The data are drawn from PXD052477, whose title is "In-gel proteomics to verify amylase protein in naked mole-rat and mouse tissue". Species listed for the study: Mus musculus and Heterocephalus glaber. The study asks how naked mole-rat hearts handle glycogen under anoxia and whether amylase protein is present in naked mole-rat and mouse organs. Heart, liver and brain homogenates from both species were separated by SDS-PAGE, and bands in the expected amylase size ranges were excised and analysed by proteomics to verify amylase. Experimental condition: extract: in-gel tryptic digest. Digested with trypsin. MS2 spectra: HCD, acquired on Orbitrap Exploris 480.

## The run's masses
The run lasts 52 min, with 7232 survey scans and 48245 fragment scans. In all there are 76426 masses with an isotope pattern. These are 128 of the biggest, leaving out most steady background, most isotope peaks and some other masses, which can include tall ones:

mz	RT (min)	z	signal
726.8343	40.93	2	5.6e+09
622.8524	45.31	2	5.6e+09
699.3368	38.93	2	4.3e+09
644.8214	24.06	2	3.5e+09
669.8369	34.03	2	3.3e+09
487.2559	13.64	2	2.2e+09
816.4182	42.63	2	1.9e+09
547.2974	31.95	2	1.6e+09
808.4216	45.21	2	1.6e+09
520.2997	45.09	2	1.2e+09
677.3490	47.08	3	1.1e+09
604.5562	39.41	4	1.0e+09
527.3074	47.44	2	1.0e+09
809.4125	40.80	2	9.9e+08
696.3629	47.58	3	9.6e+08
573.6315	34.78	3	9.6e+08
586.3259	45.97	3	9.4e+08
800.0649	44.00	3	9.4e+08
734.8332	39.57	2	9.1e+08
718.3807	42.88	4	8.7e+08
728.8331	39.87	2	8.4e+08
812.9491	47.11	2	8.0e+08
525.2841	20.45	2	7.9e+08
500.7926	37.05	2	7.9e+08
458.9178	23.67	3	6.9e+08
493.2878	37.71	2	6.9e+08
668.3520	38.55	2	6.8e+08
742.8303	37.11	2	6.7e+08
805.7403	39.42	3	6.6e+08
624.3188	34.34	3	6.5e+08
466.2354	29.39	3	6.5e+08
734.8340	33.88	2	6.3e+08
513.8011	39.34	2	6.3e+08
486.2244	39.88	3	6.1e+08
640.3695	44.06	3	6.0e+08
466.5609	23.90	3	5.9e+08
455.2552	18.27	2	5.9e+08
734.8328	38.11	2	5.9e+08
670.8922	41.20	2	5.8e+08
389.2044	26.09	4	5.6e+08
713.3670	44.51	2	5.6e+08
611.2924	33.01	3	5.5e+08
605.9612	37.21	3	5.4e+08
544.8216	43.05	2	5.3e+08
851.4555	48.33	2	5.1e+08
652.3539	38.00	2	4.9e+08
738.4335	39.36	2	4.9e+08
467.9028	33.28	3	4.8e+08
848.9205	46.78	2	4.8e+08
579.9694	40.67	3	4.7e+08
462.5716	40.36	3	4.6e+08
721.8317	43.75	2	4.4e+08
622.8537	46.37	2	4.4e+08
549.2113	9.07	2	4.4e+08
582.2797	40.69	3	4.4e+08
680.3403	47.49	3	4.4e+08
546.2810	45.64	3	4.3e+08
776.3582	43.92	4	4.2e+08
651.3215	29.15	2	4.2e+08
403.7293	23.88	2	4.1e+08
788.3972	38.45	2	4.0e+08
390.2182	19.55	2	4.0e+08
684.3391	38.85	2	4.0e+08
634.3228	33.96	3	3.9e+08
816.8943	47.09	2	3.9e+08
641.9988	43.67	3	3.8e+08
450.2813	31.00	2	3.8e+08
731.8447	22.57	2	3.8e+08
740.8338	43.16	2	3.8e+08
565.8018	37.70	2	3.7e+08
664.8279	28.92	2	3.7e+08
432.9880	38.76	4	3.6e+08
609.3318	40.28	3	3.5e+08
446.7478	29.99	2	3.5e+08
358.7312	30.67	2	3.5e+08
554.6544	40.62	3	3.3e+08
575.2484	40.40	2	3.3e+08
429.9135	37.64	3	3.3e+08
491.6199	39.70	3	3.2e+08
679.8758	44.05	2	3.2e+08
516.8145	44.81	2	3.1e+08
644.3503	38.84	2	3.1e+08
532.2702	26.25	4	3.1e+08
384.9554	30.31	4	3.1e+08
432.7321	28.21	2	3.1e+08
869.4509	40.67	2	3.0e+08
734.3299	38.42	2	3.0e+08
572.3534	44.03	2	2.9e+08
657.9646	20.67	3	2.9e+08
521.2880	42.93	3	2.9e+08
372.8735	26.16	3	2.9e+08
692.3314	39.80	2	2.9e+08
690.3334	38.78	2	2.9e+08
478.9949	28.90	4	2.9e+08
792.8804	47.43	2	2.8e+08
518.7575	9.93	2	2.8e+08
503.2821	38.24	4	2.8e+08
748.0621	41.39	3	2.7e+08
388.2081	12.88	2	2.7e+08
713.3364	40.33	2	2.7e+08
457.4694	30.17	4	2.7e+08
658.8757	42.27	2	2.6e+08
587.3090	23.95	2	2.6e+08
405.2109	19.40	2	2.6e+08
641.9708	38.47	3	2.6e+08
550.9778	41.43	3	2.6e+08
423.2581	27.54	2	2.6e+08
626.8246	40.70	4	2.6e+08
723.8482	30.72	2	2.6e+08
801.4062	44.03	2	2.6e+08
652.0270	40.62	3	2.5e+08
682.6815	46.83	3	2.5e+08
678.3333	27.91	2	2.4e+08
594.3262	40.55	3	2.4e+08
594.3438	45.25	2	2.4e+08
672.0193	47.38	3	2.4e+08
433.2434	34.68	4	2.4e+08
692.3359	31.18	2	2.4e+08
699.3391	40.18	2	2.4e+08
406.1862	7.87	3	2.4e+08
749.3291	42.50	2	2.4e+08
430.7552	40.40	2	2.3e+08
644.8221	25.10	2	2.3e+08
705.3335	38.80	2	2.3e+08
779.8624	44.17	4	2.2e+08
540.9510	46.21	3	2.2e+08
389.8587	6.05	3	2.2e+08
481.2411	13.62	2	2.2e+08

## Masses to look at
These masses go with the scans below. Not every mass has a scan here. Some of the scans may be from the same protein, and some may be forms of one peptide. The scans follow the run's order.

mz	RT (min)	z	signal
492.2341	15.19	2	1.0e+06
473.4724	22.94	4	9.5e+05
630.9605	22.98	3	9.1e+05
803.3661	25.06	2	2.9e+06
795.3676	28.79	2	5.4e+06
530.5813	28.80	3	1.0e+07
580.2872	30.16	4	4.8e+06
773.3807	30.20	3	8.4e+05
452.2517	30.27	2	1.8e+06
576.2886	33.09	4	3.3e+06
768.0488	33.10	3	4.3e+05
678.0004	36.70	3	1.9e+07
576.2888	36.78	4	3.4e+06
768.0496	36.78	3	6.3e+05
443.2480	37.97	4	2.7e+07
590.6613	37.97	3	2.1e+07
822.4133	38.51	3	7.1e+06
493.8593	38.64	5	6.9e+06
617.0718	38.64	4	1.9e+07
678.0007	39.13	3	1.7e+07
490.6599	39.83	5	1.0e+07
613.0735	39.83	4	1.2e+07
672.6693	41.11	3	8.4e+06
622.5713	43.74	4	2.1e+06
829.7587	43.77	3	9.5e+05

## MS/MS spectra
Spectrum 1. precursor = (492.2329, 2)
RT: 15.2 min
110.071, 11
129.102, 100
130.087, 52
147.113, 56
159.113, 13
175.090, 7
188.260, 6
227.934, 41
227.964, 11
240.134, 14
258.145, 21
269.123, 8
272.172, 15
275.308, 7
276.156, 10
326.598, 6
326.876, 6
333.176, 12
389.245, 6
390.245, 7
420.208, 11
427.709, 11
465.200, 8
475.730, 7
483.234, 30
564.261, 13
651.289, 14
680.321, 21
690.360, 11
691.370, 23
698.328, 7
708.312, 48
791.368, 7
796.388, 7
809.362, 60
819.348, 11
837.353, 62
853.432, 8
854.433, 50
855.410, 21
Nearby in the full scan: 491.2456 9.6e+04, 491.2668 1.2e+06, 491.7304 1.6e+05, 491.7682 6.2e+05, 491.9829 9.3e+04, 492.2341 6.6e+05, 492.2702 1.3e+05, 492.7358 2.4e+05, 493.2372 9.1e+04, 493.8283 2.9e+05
ID: ERMFSGEK (fairly high, 90%)
From: Glucose-6-phosphate isomerase (Gpi, A0AAX6RH59, Heterocephalus glaber)
Ions assigned: 147.113 is y1; 276.156 is y2; 333.176 is y3; 420.208 is y4; 698.328 is y6; 854.433 is y7; 427.709 is y7^2; 564.261 is b4; 651.289 is b5; 708.312 is b6; 837.353 is b7; 129.102 is y1-H2O; 130.087 is y1-NH3; 258.145 is y2-H2O; 269.123 is b2-NH3; 819.348 is b7-H2O; 680.321 is a6; 809.362 is a7; 483.234 is parent-H2O^2

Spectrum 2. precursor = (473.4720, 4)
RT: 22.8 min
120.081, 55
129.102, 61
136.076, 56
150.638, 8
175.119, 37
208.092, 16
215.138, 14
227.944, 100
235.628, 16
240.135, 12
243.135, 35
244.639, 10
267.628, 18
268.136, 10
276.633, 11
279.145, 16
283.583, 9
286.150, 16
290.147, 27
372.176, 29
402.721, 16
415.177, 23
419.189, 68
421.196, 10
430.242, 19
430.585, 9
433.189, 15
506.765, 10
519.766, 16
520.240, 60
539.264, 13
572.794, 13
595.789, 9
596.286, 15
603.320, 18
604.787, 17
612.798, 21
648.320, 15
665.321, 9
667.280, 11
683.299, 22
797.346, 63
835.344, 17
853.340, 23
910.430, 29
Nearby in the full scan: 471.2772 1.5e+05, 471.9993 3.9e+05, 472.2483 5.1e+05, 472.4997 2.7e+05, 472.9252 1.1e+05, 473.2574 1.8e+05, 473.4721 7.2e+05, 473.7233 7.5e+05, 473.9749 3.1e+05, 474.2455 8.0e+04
ID: ERM[Oxidation]FSGEKINYTEDR (high, 99%)
From: Glucose-6-phosphate isomerase (Gpi, A0AAX6RH59, Heterocephalus glaber)
Ions assigned: 175.119 is y1; 290.147 is y2; 419.189 is y3; 520.240 is y4; 683.299 is y5; 797.346 is y6; 910.430 is y7; 519.766 is y8^2; 612.798 is y10^2; 286.150 is b2; 433.189 is b3; 667.280 is b5; 853.340 is b7; 604.787 is b10^2; 268.136 is b2-H2O; 415.177 is b3-H2O; 208.092 is b3-H2O^2; 835.344 is b7-H2O; 539.264 is b9-NH3^2; 595.789 is b10-H2O^2; 596.286 is b10-NH3^2; 120.081 is immonium F; 136.076 is immonium Y

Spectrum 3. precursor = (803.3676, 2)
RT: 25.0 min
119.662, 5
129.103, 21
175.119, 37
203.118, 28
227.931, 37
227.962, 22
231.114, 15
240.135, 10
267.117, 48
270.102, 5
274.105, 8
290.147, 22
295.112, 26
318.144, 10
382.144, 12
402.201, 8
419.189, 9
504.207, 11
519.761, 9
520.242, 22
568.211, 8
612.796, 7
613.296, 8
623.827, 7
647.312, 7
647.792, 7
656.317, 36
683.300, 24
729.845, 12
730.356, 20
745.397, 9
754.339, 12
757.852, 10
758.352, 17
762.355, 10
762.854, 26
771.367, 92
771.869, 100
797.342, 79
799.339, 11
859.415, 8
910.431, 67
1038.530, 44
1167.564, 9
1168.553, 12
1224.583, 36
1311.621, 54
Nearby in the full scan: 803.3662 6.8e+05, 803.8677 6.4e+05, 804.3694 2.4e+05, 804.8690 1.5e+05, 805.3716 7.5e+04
Relative to scan 2, the neutral mass is about 285.14 Da lighter. Recurring here: scan 2's y2, y3, y4, y5, y6, y7, y8^2 and y10^2. Moved by the same mass: scan 2's b5 to 382.144 (b3 here), b7 to 568.211 (b5 here).
ID: M[Oxidation]FSGEKINYTEDR (high, 99%)
From: Glucose-6-phosphate isomerase (Gpi, A0AAX6RH59, Heterocephalus glaber)
Ions assigned: 175.119 is y1; 290.147 is y2; 419.189 is y3; 520.242 is y4; 683.300 is y5; 797.342 is y6; 910.431 is y7; 1038.530 is y8; 519.761 is y8^2; 1167.564 is y9; 1224.583 is y10; 612.796 is y10^2; 1311.621 is y11; 656.317 is y11^2; 729.845 is y12^2; 295.112 is b2; 382.144 is b3; 568.211 is b5; 647.312 is y11-H2O^2; 647.792 is y11-NH3^2; 231.114 is b2-CH4SO; 318.144 is b3-CH4SO; 504.207 is b5-CH4SO; 267.117 is a2; 771.367 is parent-CH4SO^2; 274.105 is int(SGE); 402.201 is int(SGEK); 613.296 is y10^2 M+1; 771.869 is parent-CH4SO^2 M+1

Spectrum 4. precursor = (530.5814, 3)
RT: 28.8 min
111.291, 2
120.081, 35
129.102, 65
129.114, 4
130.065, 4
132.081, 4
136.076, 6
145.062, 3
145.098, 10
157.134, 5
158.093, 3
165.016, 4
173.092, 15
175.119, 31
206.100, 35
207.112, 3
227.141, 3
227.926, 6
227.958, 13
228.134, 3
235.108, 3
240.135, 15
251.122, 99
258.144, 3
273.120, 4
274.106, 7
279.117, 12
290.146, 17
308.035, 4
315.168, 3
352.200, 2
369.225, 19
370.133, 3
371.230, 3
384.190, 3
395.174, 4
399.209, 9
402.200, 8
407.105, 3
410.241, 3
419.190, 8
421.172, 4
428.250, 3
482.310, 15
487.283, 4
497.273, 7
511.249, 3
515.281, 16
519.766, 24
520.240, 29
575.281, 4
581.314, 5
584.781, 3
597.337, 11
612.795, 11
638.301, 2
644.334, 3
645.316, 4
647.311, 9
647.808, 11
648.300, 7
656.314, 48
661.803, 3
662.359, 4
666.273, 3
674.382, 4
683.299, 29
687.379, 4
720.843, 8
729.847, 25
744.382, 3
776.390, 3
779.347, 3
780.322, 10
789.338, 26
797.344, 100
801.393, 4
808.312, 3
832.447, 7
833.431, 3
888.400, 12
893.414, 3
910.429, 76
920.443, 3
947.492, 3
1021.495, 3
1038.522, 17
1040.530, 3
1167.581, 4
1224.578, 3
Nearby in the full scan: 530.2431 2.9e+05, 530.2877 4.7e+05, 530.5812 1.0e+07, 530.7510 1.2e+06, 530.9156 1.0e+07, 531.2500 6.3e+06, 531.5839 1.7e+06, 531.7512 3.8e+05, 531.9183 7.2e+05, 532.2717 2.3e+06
Against scan 3, this peptide measures about 16.00 Da lighter. Recurring here: scan 3's y6, y7, y8, y8^2, y10, y10^2, y11^2 and y12^2. Moved by the same mass: scan 3's b2 to 279.117.
ID: MFSGEKINYTEDR (high, 99%)
From: Glucose-6-phosphate isomerase (Gpi, A0AAX6RH59, Heterocephalus glaber)
Ions assigned: 175.119 is y1; 290.146 is y2; 419.190 is y3; 520.240 is y4; 683.299 is y5; 797.344 is y6; 910.429 is y7; 1038.522 is y8; 519.766 is y8^2; 1224.578 is y10; 612.795 is y10^2; 656.314 is y11^2; 729.847 is y12^2; 279.117 is b2; 158.093 is y1-NH3; 273.120 is y2-NH3; 666.273 is y5-NH3; 780.322 is y6-NH3; 1021.495 is y8-NH3; 511.249 is y8-NH3^2; 575.281 is y9-H2O^2; 647.311 is y11-H2O^2; 720.843 is y12-H2O^2; 251.122 is a2; 145.062 is int(SG); 207.112 is int(FS-CO); 228.134 is int(IN); 235.108 is int(FS); 240.135 is int(EK-H2O); 258.144 is int(EK); 274.106 is int(SGE); 315.168 is int(GEK); 371.230 is int(EKI); 402.200 is int(SGEK); 421.172 is int(FSGE); 428.250 is int(GEKI); 120.081 is immonium F; 129.114 is immonium R; 136.076 is immonium Y; 647.808 is y11-H2O^2 M+1

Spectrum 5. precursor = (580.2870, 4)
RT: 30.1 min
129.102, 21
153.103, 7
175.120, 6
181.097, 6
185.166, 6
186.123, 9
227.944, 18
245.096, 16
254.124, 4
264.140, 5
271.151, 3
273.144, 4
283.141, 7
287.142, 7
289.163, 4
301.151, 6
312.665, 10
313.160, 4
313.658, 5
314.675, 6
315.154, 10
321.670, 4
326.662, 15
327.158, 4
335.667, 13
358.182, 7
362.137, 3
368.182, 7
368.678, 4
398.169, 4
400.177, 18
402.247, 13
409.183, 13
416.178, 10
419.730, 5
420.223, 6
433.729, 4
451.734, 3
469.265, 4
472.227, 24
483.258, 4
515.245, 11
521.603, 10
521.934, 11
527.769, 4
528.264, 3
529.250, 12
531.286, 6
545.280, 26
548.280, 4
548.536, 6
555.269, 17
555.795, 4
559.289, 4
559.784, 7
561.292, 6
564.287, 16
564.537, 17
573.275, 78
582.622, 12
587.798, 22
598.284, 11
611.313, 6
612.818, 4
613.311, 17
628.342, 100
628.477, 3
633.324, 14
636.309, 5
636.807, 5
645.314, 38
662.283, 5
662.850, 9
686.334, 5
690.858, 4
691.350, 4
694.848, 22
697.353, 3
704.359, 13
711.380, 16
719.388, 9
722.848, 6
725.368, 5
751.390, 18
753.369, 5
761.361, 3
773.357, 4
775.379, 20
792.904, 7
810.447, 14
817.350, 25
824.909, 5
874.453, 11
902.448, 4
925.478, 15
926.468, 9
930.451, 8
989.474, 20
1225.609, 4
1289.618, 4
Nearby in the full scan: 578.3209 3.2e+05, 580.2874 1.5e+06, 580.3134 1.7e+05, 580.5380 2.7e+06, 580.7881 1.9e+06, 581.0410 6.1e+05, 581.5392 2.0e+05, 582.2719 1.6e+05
ID: NRSNTPM[Oxidation]LVDGKDVM[Oxidation]PEINR (high, 99%)
From: Glucose-6-phosphate isomerase (Gpi, A0AAX6RH59, Heterocephalus glaber)
Ions assigned: 175.120 is y1; 289.163 is y2; 402.247 is y3; 531.286 is y4; 628.342 is y5; 314.675 is y5^2; 775.379 is y6; 874.453 is y7; 989.474 is y8; 559.289 is y9^2; 587.798 is y10^2; 1289.618 is y11; 645.314 is y11^2; 694.848 is y12^2; 751.390 is y13^2; 824.909 is y14^2; 582.622 is y15^3; 271.151 is b2; 358.182 is b3; 472.227 is b4; 573.275 is b5; 287.142 is b5^2; 335.667 is b6^2; 409.183 is b7^2; 930.451 is b8; 722.848 is b13^2; 611.313 is y5-NH3; 711.380 is y6-CH4SO; 810.447 is y7-CH4SO; 925.478 is y8-CH4SO; 613.311 is y11-CH4SO^2; 636.309 is y11-H2O^2; 662.850 is y12-CH4SO^2; 686.334 is y12-NH3^2; 719.388 is y13-CH4SO^2; 792.904 is y14-CH4SO^2; 254.124 is b2-NH3; 555.269 is b5-H2O; 326.662 is b6-H2O^2; 327.158 is b6-NH3^2; 753.369 is b7-CH4SO; 400.177 is b7-H2O^2; 545.280 is a5; 902.448 is a8; 564.287 is parent-CH4SO^4; 186.123 is int(GK); 245.096 is int(PM[Oxidation]); 301.151 is int(DGK); 362.137 is int(DVM[Oxidation]); 416.178 is int(DGKD); 564.537 is parent-CH4SO^4 M+1; 636.807 is y11-H2O^2 M+1

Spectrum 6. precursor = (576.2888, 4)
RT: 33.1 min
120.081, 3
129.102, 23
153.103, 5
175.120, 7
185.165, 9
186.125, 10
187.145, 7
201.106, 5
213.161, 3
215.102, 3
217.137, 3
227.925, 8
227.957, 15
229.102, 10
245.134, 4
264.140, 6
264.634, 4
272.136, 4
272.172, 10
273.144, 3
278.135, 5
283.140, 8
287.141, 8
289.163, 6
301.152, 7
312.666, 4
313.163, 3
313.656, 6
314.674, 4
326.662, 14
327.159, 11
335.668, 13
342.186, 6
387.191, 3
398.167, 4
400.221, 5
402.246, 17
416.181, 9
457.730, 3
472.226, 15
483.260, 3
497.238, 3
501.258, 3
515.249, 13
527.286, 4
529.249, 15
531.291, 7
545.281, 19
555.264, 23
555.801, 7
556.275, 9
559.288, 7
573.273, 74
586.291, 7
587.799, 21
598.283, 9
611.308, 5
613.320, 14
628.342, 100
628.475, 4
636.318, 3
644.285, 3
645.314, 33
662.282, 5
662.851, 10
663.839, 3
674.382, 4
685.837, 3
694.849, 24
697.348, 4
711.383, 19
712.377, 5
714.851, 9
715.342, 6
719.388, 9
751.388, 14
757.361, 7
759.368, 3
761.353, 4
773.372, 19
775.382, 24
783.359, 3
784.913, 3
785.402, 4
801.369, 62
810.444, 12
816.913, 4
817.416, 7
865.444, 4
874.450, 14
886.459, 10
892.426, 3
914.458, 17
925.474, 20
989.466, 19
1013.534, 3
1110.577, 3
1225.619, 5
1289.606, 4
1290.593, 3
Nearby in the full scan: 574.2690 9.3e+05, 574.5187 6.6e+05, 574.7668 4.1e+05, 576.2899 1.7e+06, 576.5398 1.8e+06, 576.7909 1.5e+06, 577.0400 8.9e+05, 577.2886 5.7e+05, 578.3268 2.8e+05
Relative to scan 5, this peptide measures about 15.99 Da lighter. Shared peaks include scan 5's y7, y8, y9^2, y10^2, y11, y11^2, y12^2 and y13^2. Moved by the same mass, divided by the ion's charge: scan 5's b8 to 914.458, b13^2 to 714.851, y14^2 to 816.913.
ID: NRSNTPMLVDGKDVM[Oxidation]PEINR (high, 99%)
From: Glucose-6-phosphate isomerase (Gpi, A0AAX6RH59, Heterocephalus glaber)
Ions assigned: 175.120 is y1; 289.163 is y2; 402.246 is y3; 531.291 is y4; 628.342 is y5; 314.674 is y5^2; 775.382 is y6; 874.450 is y7; 989.466 is y8; 559.288 is y9^2; 587.799 is y10^2; 1289.606 is y11; 645.314 is y11^2; 694.849 is y12^2; 751.388 is y13^2; 501.258 is y13^3; 816.913 is y14^2; 865.444 is y15^2; 472.226 is b4; 573.273 is b5; 287.141 is b5^2; 335.668 is b6^2; 801.369 is b7; 914.458 is b8; 457.730 is b8^2; 1013.534 is b9; 714.851 is b13^2; 272.136 is y2-NH3; 611.308 is y5-NH3; 711.383 is y6-CH4SO; 757.361 is y6-H2O; 810.444 is y7-CH4SO; 925.474 is y8-CH4SO; 527.286 is y9-CH4SO^2; 555.801 is y10-CH4SO^2; 1225.619 is y11-CH4SO; 662.851 is y12-CH4SO^2; 685.837 is y12-H2O^2; 719.388 is y13-CH4SO^2; 784.913 is y14-CH4SO^2; 555.264 is b5-H2O; 278.135 is b5-H2O^2; 326.662 is b6-H2O^2; 327.159 is b6-NH3^2; 783.359 is b7-H2O; 545.281 is a5; 773.372 is a7; 886.459 is a8; 185.165 is int(LV-CO); 186.125 is int(GK); 201.106 is int(PM-CO); 213.161 is int(LV); 215.102 is int(VD); 217.137 is int(ML-CO); 229.102 is int(PM); 245.134 is int(ML); 301.152 is int(DGK); 342.186 is int(PML); 400.221 is int(VDGK); 416.181 is int(DGKD); 817.416 is y14^2 M+1

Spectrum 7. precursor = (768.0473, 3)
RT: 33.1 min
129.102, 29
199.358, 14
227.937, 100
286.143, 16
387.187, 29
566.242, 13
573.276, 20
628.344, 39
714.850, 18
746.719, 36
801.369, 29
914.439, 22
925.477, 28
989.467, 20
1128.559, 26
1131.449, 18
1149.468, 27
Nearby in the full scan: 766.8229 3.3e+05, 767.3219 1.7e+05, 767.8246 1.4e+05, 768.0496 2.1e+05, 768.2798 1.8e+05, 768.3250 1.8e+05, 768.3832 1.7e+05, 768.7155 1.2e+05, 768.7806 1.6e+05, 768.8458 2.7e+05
Same neutral mass as scan 6, in a different charge state and at about the same time. Shared peaks include that scan's b5, b7, b13^2, y5 and y8.
ID: NRSNTPMLVDGKDVM[Oxidation]PEINR (fairly high, 90%)
From: Glucose-6-phosphate isomerase (Gpi, A0AAX6RH59, Heterocephalus glaber)
Ions assigned: 628.344 is y5; 989.467 is y8; 573.276 is b5; 801.369 is b7; 1128.559 is b10; 714.850 is b13^2; 925.477 is y8-CH4SO; 746.719 is parent-CH4SO^3

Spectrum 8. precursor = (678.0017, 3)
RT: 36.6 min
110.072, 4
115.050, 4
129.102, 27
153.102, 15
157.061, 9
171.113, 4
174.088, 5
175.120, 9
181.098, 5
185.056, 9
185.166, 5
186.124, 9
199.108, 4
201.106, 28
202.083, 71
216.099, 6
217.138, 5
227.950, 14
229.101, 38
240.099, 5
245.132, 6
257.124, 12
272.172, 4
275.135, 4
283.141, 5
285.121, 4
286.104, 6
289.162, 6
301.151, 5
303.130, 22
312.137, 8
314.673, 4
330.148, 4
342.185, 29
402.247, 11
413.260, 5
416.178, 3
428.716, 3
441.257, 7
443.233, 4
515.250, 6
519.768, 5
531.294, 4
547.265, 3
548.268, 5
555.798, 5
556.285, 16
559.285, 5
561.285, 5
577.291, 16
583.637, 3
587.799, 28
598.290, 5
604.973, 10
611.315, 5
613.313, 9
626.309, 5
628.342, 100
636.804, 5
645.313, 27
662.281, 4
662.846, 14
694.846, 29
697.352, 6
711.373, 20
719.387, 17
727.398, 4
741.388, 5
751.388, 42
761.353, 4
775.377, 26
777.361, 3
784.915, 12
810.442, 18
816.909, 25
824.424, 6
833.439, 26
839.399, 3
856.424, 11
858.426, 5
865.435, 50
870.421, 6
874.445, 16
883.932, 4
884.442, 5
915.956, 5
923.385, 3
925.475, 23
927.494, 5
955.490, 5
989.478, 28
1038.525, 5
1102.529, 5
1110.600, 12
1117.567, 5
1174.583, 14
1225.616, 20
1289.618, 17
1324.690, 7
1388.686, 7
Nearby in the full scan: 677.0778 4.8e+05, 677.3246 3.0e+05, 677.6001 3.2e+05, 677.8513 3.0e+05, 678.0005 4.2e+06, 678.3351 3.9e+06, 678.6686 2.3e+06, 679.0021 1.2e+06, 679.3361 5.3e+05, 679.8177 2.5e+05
Relative to scan 6, this peptide measures about 270.14 Da lighter. Shared peaks include scan 6's y9^2, y10^2, y11, y11^2, y12^2, y13^2, y14^2 and y15^2. Moved by the same mass: scan 6's b4 to 202.083 (b2 here), b5 to 303.130 (b3 here).
ID: SNTPMLVDGKDVM[Oxidation]PEINR (high, 99%)
From: Glucose-6-phosphate isomerase (Gpi, A0AAX6RH59, Heterocephalus glaber)
Ions assigned: 175.120 is y1; 289.162 is y2; 402.247 is y3; 531.294 is y4; 628.342 is y5; 314.673 is y5^2; 775.377 is y6; 874.445 is y7; 989.478 is y8; 1117.567 is y9; 559.285 is y9^2; 1174.583 is y10; 587.799 is y10^2; 1289.618 is y11; 645.313 is y11^2; 1388.686 is y12; 694.846 is y12^2; 751.388 is y13^2; 816.909 is y14^2; 865.435 is y15^2; 577.291 is y15^3; 915.956 is y16^2; 202.083 is b2; 303.130 is b3; 611.315 is y5-NH3; 810.442 is y7-CH4SO; 925.475 is y8-CH4SO; 555.798 is y10-CH4SO^2; 1225.616 is y11-CH4SO; 613.313 is y11-CH4SO^2; 636.804 is y11-NH3^2; 1324.690 is y12-CH4SO; 662.846 is y12-CH4SO^2; 719.387 is y13-CH4SO^2; 833.439 is y15-CH4SO^2; 185.056 is b2-NH3; 285.121 is b3-H2O; 286.104 is b3-NH3; 174.088 is a2; 275.135 is a3; 171.113 is int(TP-CO); 181.098 is int(TP-H2O); 186.124 is int(GK); 199.108 is int(TP); 201.106 is int(PM-CO); 216.099 is int(NT); 217.138 is int(ML-CO); 229.101 is int(PM); 245.132 is int(ML); 301.151 is int(DGK); 312.137 is int(TPM-H2O); 330.148 is int(TPM); 342.185 is int(PML); 416.178 is int(DGKD); 441.257 is int(PMLV); 443.233 is int(TPML)

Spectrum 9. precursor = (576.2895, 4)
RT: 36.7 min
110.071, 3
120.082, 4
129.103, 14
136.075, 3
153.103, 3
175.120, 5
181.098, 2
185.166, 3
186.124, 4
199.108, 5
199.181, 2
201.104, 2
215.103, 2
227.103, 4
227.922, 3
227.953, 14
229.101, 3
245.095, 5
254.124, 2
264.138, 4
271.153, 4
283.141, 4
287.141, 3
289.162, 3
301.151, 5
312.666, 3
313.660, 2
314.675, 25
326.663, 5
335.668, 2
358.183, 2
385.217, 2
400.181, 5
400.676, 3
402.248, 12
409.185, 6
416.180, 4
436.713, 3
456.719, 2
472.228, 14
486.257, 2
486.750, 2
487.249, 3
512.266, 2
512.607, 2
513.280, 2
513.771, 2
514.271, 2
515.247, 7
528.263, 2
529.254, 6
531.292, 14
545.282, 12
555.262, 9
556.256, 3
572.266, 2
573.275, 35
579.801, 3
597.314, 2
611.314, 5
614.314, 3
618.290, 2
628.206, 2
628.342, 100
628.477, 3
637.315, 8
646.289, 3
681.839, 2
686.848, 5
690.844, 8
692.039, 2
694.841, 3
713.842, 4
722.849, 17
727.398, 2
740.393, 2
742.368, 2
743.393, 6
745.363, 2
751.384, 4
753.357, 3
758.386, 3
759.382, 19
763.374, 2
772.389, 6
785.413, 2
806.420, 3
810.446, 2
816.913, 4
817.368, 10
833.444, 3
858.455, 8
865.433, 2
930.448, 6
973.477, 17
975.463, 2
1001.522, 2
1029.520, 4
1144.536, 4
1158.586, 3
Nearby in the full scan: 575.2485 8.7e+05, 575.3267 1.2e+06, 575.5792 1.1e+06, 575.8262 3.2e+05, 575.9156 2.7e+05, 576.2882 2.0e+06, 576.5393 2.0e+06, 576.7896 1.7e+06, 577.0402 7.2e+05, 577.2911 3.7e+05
Same precursor as scan 6, but 4 min later. A modification may sit on another residue here, which would move the fragments between the two sites. The peaks in common include that scan's y1, y2, y3, y4, y5, y5^2, y14^2 and y15^2.
ID: NRSNTPM[Oxidation]LVDGKDVMPEINR (high, 99%)
From: Glucose-6-phosphate isomerase (Gpi, A0AAX6RH59, Heterocephalus glaber)
Ions assigned: 175.120 is y1; 289.162 is y2; 402.248 is y3; 531.292 is y4; 628.342 is y5; 314.675 is y5^2; 759.382 is y6; 858.455 is y7; 973.477 is y8; 487.249 is y8^2; 1158.586 is y10; 579.801 is y10^2; 637.315 is y11^2; 686.848 is y12^2; 743.393 is y13^2; 816.913 is y14^2; 865.433 is y15^2; 271.153 is b2; 358.183 is b3; 472.228 is b4; 573.275 is b5; 287.141 is b5^2; 335.668 is b6^2; 817.368 is b7; 409.185 is b7^2; 930.448 is b8; 1029.520 is b9; 1144.536 is b10; 722.849 is b13^2; 772.389 is b14^2; 385.217 is y3-NH3; 513.280 is y4-H2O; 514.271 is y4-NH3; 611.314 is y5-NH3; 742.368 is y6-NH3; 254.124 is b2-NH3; 555.262 is b5-H2O; 556.256 is b5-NH3; 326.663 is b6-H2O^2; 400.181 is b7-H2O^2; 400.676 is b7-NH3^2; 456.719 is b8-H2O^2; 713.842 is b13-H2O^2; 763.374 is b14-H2O^2; 545.282 is a5; 1001.522 is a9; 181.098 is int(TP-H2O); 186.124 is int(GK); 199.108 is int(TP); 201.104 is int(MP-CO); 215.103 is int(VD); 227.103 is int(PE); 229.101 is int(MP); 245.095 is int(PM[Oxidation]); 301.151 is int(DGK); 416.180 is int(DGKD)

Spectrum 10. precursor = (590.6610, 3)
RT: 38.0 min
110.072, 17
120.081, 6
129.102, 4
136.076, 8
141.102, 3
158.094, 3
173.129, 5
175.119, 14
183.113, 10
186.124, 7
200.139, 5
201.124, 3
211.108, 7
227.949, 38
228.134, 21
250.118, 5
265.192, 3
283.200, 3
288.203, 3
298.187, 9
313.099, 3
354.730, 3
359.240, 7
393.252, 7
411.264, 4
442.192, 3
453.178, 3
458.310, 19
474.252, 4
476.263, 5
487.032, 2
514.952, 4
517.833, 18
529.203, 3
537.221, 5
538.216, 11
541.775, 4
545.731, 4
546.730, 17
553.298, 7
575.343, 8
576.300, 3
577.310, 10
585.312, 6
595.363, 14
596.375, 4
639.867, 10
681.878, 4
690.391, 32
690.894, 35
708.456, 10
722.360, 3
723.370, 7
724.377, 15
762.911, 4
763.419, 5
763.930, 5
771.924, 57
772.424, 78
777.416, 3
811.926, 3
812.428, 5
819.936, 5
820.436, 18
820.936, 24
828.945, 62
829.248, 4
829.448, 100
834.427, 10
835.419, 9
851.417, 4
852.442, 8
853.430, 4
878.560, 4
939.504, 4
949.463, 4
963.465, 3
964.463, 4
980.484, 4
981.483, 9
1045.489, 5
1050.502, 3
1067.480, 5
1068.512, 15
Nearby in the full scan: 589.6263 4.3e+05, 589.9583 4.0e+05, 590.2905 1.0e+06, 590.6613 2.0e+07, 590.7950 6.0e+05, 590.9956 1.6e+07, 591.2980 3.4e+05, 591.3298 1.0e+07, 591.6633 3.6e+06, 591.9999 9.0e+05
ID: INYTEDRAVLHVALR (high, 99%)
From: Glucose-6-phosphate isomerase (Gpi, A0AAX6RH59, Heterocephalus glaber)
Ions assigned: 175.119 is y1; 288.203 is y2; 359.240 is y3; 458.310 is y4; 595.363 is y5; 298.187 is y5^2; 708.456 is y6; 354.730 is y6^2; 878.560 is y8; 517.833 is y9^2; 575.343 is y10^2; 639.867 is y11^2; 690.391 is y12^2; 771.924 is y13^2; 514.952 is y13^3; 828.945 is y14^2; 228.134 is b2; 963.465 is b8; 158.094 is y1-NH3; 681.878 is y12-NH3^2; 762.911 is y13-H2O^2; 763.419 is y13-NH3^2; 819.936 is y14-H2O^2; 820.436 is y14-NH3^2; 211.108 is b2-NH3; 1045.489 is b9-NH3; 200.139 is a2; 110.072 is immonium H; 136.076 is immonium Y; 690.894 is y12^2 M+1; 772.424 is y13^2 M+1; 820.936 is y14-NH3^2 M+1; 829.448 is y14^2 M+1; 964.463 is b8 M+1

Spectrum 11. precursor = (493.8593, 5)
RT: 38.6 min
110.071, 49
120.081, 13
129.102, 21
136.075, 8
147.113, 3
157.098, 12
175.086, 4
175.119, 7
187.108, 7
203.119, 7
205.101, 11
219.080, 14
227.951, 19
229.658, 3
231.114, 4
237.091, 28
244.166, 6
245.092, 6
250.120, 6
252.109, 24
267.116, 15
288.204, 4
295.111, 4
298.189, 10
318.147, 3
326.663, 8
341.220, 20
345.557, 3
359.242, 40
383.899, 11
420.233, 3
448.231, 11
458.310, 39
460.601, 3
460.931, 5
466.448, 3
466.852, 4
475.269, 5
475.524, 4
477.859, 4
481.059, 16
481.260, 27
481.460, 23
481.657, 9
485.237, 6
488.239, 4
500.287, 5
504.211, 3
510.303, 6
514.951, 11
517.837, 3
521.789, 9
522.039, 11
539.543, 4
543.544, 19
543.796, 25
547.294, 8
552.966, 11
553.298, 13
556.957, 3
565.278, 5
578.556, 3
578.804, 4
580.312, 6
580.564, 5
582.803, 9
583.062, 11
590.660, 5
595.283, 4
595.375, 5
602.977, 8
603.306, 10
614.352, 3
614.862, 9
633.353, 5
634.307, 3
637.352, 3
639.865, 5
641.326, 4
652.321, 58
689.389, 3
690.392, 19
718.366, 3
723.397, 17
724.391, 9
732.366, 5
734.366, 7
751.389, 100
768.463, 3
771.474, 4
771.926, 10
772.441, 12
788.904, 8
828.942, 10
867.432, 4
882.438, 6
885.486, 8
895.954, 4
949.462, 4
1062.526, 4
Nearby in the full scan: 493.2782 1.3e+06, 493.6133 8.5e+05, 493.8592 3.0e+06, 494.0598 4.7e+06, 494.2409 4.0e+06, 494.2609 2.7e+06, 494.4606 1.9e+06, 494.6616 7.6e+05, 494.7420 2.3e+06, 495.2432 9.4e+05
Compared with scan 10, the neutral mass is about 695.30 Da heavier. Recurring here: that scan's y5, y5^2, y9^2, y11^2, y12^2, y13^2, y13^3 and y14^2.
ID: M[Oxidation]FSGEKINYTEDRAVLHVALR (high, 99%)
From: Glucose-6-phosphate isomerase (Gpi, A0AAX6RH59, Heterocephalus glaber)
Ions assigned: 175.119 is y1; 288.204 is y2; 359.242 is y3; 458.310 is y4; 229.658 is y4^2; 595.375 is y5; 298.189 is y5^2; 517.837 is y9^2; 345.557 is y9^3; 383.899 is y10^3; 639.865 is y11^2; 690.392 is y12^2; 460.601 is y12^3; 771.926 is y13^2; 514.951 is y13^3; 828.942 is y14^2; 552.966 is y14^3; 885.486 is y15^2; 590.660 is y15^3; 633.353 is y16^3; 724.391 is y19^3; 295.111 is b2; 231.114 is b2-CH4SO; 318.147 is b3-CH4SO; 504.211 is b5-CH4SO; 267.116 is a2; 481.059 is parent-CH4SO^5; 110.071 is immonium H; 120.081 is immonium F; 136.075 is immonium Y; 460.931 is y12^3 M+1; 481.260 is parent-CH4SO^5 M+1; 481.460 is parent-CH4SO^5 M+2; 481.657 is parent-CH4SO^5 M+3; 553.298 is y14^3 M+1

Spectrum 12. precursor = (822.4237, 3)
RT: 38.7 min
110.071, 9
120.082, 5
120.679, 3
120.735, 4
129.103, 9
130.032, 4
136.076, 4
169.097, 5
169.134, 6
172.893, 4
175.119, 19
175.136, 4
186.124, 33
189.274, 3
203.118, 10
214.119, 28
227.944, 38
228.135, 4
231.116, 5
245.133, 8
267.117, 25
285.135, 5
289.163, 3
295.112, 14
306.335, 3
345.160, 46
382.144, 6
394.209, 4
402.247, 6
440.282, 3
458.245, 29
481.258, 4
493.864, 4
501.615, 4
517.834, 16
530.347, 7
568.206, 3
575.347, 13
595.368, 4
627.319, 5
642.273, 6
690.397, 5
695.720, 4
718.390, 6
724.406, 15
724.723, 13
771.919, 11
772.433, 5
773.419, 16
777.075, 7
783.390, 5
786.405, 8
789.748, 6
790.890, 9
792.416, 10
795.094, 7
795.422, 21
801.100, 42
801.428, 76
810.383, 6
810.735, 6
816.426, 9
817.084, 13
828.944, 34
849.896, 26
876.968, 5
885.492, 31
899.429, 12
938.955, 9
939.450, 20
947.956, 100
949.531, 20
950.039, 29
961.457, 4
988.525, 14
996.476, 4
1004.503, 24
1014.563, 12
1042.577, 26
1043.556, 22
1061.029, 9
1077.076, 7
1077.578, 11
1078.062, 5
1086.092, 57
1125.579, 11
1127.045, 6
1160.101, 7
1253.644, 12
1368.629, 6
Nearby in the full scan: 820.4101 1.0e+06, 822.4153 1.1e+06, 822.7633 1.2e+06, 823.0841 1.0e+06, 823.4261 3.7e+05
The same neutral mass as scan 11, at another charge and at about the same time. Recurring here: scan 11's b2, y1, y5, y9^2, y12^2, y13^2, y14^2 and y15^2.
ID: M[Oxidation]FSGEKINYTEDRAVLHVALR (high, 99%)
From: Glucose-6-phosphate isomerase (Gpi, A0AAX6RH59, Heterocephalus glaber)
Ions assigned: 175.119 is y1; 595.368 is y5; 517.834 is y9^2; 575.347 is y10^2; 690.397 is y12^2; 771.919 is y13^2; 828.944 is y14^2; 885.492 is y15^2; 949.531 is y16^2; 1042.577 is y18^2; 1086.092 is y19^2; 773.419 is y20^3; 295.112 is b2; 382.144 is b3; 568.206 is b5; 1004.503 is b17^2; 876.968 is y15-NH3^2; 1077.076 is y19-H2O^2; 1077.578 is y19-NH3^2; 267.117 is a2; 816.426 is parent-H2O^3; 110.071 is immonium H; 120.082 is immonium F; 136.076 is immonium Y; 950.039 is y16^2 M+1

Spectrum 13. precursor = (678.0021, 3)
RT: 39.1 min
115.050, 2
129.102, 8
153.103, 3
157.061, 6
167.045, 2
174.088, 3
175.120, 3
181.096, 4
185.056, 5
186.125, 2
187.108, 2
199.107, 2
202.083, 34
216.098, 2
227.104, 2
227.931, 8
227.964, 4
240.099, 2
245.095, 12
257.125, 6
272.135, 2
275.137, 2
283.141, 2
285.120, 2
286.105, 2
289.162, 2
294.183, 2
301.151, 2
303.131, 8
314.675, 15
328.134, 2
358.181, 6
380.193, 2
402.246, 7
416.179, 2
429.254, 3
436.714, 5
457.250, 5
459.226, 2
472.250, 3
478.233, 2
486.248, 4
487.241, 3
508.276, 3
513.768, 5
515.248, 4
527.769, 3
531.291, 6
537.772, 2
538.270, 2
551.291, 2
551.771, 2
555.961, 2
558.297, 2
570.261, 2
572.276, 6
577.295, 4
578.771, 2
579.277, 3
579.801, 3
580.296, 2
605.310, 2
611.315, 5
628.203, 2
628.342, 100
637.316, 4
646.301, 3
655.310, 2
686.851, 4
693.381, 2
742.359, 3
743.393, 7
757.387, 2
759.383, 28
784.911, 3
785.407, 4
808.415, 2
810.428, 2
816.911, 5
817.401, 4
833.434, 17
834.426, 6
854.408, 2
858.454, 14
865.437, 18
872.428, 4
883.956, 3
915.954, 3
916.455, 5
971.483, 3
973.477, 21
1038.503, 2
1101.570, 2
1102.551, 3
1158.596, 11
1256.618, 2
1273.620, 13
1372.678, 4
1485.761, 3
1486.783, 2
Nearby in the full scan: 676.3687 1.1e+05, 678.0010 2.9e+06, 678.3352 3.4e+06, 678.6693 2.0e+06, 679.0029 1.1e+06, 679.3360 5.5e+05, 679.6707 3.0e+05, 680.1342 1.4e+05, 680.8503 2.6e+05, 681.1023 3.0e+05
The same precursor as scan 8, but 2 min later. A modification may sit on another residue here, which would move the fragments between the two sites. The peaks in common include scan 8's y3, y4, y5, y5^2, y14^2, y15^2, y15^3 and y16^2.
ID: SNTPM[Oxidation]LVDGKDVMPEINR (high, 99%)
From: Glucose-6-phosphate isomerase (Gpi, A0AAX6RH59, Heterocephalus glaber)
Ions assigned: 175.120 is y1; 289.162 is y2; 402.246 is y3; 531.291 is y4; 628.342 is y5; 314.675 is y5^2; 380.193 is y6^2; 858.454 is y7; 973.477 is y8; 487.241 is y8^2; 1101.570 is y9; 551.291 is y9^2; 1158.596 is y10; 579.801 is y10^2; 1372.678 is y12; 686.851 is y12^2; 1485.761 is y13; 743.393 is y13^2; 816.911 is y14^2; 865.437 is y15^2; 577.295 is y15^3; 915.954 is y16^2; 202.083 is b2; 303.131 is b3; 759.383 is b7; 1273.620 is b12; 637.316 is b12^2; 872.428 is b16^2; 272.135 is y2-NH3; 611.315 is y5-NH3; 742.359 is y6-NH3; 478.233 is y8-H2O^2; 784.911 is y14-CH4SO^2; 833.434 is y15-CH4SO^2; 883.956 is y16-CH4SO^2; 185.056 is b2-NH3; 285.120 is b3-H2O; 286.105 is b3-NH3; 578.771 is b11-H2O^2; 174.088 is a2; 275.137 is a3; 181.096 is int(TP-H2O); 186.125 is int(GK); 199.107 is int(TP); 216.098 is int(NT); 227.104 is int(PE); 245.095 is int(PM[Oxidation]); 301.151 is int(DGK); 358.181 is int(PM[Oxidation]L); 416.179 is int(DGKD); 457.250 is int(PM[Oxidation]LV); 459.226 is int(TPM[Oxidation]L); 572.276 is int(PM[Oxidation]LVD); 579.277 is b11-H2O^2 M+1; 785.407 is y14-CH4SO^2 M+1; 916.455 is y16^2 M+1

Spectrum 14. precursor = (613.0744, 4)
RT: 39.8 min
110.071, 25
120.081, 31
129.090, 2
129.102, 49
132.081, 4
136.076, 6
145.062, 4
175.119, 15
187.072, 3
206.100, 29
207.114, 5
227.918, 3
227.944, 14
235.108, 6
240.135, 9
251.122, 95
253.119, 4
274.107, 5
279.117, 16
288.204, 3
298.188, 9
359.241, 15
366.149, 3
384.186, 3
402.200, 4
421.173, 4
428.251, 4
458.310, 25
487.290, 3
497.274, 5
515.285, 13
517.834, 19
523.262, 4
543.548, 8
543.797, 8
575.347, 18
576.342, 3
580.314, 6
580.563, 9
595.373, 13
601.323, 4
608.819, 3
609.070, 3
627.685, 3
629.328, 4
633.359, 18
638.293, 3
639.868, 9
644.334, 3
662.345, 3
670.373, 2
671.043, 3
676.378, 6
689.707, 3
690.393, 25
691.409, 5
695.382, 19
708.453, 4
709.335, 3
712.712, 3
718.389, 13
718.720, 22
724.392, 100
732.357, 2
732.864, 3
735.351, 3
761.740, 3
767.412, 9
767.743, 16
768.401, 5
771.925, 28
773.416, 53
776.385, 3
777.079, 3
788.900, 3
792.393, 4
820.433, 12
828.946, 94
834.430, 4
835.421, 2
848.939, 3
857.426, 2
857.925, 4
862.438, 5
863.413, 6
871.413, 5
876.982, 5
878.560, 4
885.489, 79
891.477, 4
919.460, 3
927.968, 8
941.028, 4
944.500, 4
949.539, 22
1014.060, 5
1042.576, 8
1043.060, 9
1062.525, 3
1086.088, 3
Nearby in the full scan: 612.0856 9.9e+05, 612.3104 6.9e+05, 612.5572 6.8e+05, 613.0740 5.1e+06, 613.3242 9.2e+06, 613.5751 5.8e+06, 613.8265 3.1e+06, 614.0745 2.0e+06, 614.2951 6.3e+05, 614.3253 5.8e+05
Compared with scan 12, this peptide measures about 15.98 Da lighter. Shared peaks include that scan's y12^2, y13^2, y14^2, y15^2, y16^2, y18^2, y19^2 and y20^3.
ID: MFSGEKINYTEDRAVLHVALR (high, 99%)
From: Glucose-6-phosphate isomerase (Gpi, A0AAX6RH59, Heterocephalus glaber)
Ions assigned: 175.119 is y1; 288.204 is y2; 359.241 is y3; 458.310 is y4; 595.373 is y5; 298.188 is y5^2; 708.453 is y6; 878.560 is y8; 517.834 is y9^2; 575.347 is y10^2; 639.868 is y11^2; 690.393 is y12^2; 771.925 is y13^2; 828.946 is y14^2; 885.489 is y15^2; 949.539 is y16^2; 633.359 is y16^3; 1014.060 is y17^2; 676.378 is y17^3; 1042.576 is y18^2; 695.382 is y18^3; 1086.088 is y19^2; 724.392 is y19^3; 543.548 is y19^4; 773.416 is y20^3; 580.314 is y20^4; 279.117 is b2; 366.149 is b3; 871.413 is b15^2; 820.433 is y14-NH3^2; 876.982 is y15-NH3^2; 941.028 is y16-NH3^2; 251.122 is a2; 608.819 is parent-NH3^4; 145.062 is int(SG); 187.072 is int(GE); 207.114 is int(FS-CO); 235.108 is int(FS); 402.200 is int(SGEK); 421.173 is int(FSGE); 428.251 is int(GEKI); 110.071 is immonium H; 120.081 is immonium F; 136.076 is immonium Y; 543.797 is y19^4 M+1; 580.563 is y20^4 M+1; 609.070 is parent-NH3^4 M+1

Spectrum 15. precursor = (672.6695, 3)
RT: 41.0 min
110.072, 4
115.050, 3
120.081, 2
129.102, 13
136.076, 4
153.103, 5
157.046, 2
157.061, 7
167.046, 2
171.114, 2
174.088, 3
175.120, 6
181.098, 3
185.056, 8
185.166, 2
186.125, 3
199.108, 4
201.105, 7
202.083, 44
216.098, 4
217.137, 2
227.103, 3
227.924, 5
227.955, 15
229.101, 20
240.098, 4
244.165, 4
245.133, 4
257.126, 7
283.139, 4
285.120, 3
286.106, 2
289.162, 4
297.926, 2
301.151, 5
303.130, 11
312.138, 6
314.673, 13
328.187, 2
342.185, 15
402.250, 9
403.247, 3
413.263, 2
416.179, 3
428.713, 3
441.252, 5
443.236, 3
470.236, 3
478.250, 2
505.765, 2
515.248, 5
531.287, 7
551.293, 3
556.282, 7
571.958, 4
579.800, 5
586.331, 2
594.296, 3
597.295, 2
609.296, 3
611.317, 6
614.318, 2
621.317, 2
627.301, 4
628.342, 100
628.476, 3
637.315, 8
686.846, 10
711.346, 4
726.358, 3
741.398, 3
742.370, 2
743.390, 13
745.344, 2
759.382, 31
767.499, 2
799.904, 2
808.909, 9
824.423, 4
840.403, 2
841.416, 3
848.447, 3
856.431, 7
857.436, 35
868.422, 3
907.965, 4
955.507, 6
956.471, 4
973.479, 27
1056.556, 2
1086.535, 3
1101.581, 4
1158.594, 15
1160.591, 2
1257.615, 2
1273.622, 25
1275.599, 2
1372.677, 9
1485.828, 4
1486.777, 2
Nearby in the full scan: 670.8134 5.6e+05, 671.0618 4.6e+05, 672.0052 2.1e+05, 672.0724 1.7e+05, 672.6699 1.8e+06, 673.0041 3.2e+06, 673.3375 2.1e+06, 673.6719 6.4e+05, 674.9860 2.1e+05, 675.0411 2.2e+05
Against scan 8, the neutral mass is about 16.00 Da lighter. Shared peaks include scan 8's b2, b3, y1, y2, y3, y4, y5 and y5^2. Shifted by that mass, divided by the ion's charge: that scan's y6 to 759.382, y8 to 973.479, y9 to 1101.581, y9^2 to 551.293, y10 to 1158.594.
ID: SNTPMLVDGKDVMPEINR (high, 99%)
From: Glucose-6-phosphate isomerase (Gpi, A0AAX6RH59, Heterocephalus glaber)
Ions assigned: 175.120 is y1; 289.162 is y2; 402.250 is y3; 531.287 is y4; 628.342 is y5; 314.673 is y5^2; 759.382 is y6; 973.479 is y8; 1101.581 is y9; 551.293 is y9^2; 1158.594 is y10; 579.800 is y10^2; 1273.622 is y11; 637.315 is y11^2; 1372.677 is y12; 686.846 is y12^2; 808.909 is y14^2; 857.436 is y15^2; 571.958 is y15^3; 907.965 is y16^2; 202.083 is b2; 303.130 is b3; 1257.615 is b12; 611.317 is y5-NH3; 841.416 is y7-NH3; 799.904 is y14-H2O^2; 956.471 is y17-NH3^2; 185.056 is b2-NH3; 285.120 is b3-H2O; 286.106 is b3-NH3; 726.358 is b7-NH3; 174.088 is a2; 171.114 is int(TP-CO); 181.098 is int(TP-H2O); 186.125 is int(GK); 199.108 is int(TP); 201.105 is int(PM-CO); 216.098 is int(NT); 217.137 is int(ML-CO); 227.103 is int(PE); 229.101 is int(PM); 245.133 is int(ML); 301.151 is int(DGK); 328.187 is int(LVD); 342.185 is int(PML); 416.179 is int(DGKD); 441.252 is int(PMLV); 443.236 is int(TPML); 556.282 is int(PMLVD)

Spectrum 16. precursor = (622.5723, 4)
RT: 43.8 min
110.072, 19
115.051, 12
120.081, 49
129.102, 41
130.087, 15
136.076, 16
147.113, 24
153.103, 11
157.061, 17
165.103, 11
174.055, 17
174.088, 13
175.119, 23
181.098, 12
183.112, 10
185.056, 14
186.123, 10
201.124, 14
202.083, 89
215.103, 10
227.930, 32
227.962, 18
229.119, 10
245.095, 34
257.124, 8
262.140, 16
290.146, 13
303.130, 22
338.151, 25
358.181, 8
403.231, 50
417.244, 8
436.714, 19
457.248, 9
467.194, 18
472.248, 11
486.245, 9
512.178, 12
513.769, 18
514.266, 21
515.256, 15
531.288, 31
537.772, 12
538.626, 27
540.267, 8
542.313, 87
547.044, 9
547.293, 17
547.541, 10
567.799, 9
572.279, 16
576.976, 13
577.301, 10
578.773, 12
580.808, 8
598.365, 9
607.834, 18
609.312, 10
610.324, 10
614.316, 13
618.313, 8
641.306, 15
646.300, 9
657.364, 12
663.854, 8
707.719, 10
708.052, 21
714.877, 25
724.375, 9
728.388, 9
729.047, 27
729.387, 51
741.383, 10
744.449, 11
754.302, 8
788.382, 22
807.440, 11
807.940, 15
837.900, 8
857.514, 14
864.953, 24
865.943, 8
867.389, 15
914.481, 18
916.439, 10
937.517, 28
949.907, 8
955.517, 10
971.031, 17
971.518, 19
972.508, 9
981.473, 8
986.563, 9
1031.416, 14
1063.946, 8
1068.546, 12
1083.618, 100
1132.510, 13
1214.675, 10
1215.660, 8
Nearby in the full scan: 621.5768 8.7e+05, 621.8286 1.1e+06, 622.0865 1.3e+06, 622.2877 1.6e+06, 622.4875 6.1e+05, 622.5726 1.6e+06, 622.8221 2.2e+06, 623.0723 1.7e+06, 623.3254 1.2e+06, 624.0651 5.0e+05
Compared with scan 13, this peptide measures about 455.28 Da heavier. Recurring here: scan 13's b2 and b3. Moved by the same mass, divided by the ion's charge: scan 13's y2 to 744.449 (y6 here), y3 to 857.514 (y7 here), y4 to 986.563 (y8 here), y5 to 1083.618 (y9 here), y5^2 to 542.313 (y9^2 here).
ID: SNTPM[Oxidation]LVDGKDVMPEINRVLDK (high, 99%)
From: Glucose-6-phosphate isomerase (Gpi, A0AAX6RH59, Heterocephalus glaber)
Ions assigned: 147.113 is y1; 262.140 is y2; 744.449 is y6; 857.514 is y7; 986.563 is y8; 1083.618 is y9; 542.313 is y9^2; 1214.675 is y10; 607.834 is y10^2; 657.364 is y11^2; 714.877 is y12^2; 807.440 is y14^2; 538.626 is y14^3; 864.953 is y15^2; 576.976 is y15^3; 914.481 is y16^2; 971.031 is y17^2; 729.047 is y19^3; 547.044 is y19^4; 202.083 is b2; 303.130 is b3; 129.102 is y1-H2O; 130.087 is y1-NH3; 185.056 is b2-NH3; 578.773 is b11-H2O^2; 174.088 is a2; 618.313 is parent-NH3^4; 358.181 is int(PM[Oxidation]L); 457.248 is int(PM[Oxidation]LV); 572.279 is int(PM[Oxidation]LVD); 547.293 is y19^4 M+1; 547.541 is y19^4 M+2; 729.387 is y19^3 M+1; 807.940 is y14^2 M+1

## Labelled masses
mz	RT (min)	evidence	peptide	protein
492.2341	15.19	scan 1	ERMFSGEK	Gpi
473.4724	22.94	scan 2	ERM[Oxidation]FSGEKINYTEDR	Gpi
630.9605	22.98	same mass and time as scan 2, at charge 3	ERM[Oxidation]FSGEKINYTEDR	Gpi
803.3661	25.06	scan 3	M[Oxidation]FSGEKINYTEDR	Gpi
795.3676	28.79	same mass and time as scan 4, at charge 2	MFSGEKINYTEDR	Gpi
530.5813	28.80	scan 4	MFSGEKINYTEDR	Gpi
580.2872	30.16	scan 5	NRSNTPM[Oxidation]LVDGKDVM[Oxidation]PEINR	Gpi
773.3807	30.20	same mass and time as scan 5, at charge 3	NRSNTPM[Oxidation]LVDGKDVM[Oxidation]PEINR	Gpi
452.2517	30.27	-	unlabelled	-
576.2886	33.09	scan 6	NRSNTPMLVDGKDVM[Oxidation]PEINR	Gpi
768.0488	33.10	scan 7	NRSNTPMLVDGKDVM[Oxidation]PEINR	Gpi
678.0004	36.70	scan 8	SNTPMLVDGKDVM[Oxidation]PEINR	Gpi
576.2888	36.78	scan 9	NRSNTPM[Oxidation]LVDGKDVMPEINR	Gpi
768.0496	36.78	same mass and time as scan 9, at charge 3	NRSNTPM[Oxidation]LVDGKDVMPEINR	Gpi
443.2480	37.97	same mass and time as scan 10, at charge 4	INYTEDRAVLHVALR	Gpi
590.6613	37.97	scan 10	INYTEDRAVLHVALR	Gpi
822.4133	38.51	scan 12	M[Oxidation]FSGEKINYTEDRAVLHVALR	Gpi
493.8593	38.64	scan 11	M[Oxidation]FSGEKINYTEDRAVLHVALR	Gpi
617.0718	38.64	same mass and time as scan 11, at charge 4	M[Oxidation]FSGEKINYTEDRAVLHVALR	Gpi
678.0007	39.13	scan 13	SNTPM[Oxidation]LVDGKDVMPEINR	Gpi
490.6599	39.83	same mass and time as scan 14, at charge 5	MFSGEKINYTEDRAVLHVALR	Gpi
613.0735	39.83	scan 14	MFSGEKINYTEDRAVLHVALR	Gpi
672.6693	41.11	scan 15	SNTPMLVDGKDVMPEINR	Gpi
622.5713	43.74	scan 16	SNTPM[Oxidation]LVDGKDVMPEINRVLDK	Gpi
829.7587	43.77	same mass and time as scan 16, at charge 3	SNTPM[Oxidation]LVDGKDVMPEINRVLDK	Gpi

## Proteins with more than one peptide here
- Scans 1, 2, 3, 4, 5, 6, 7, 8, 9, 10, 11, 12, 13, 14, 15 and 16: 8 peptides of Glucose-6-phosphate isomerase (Gpi, A0AAX6RH59, Heterocephalus glaber). These scans cover residues 82-128 of its 584 residues.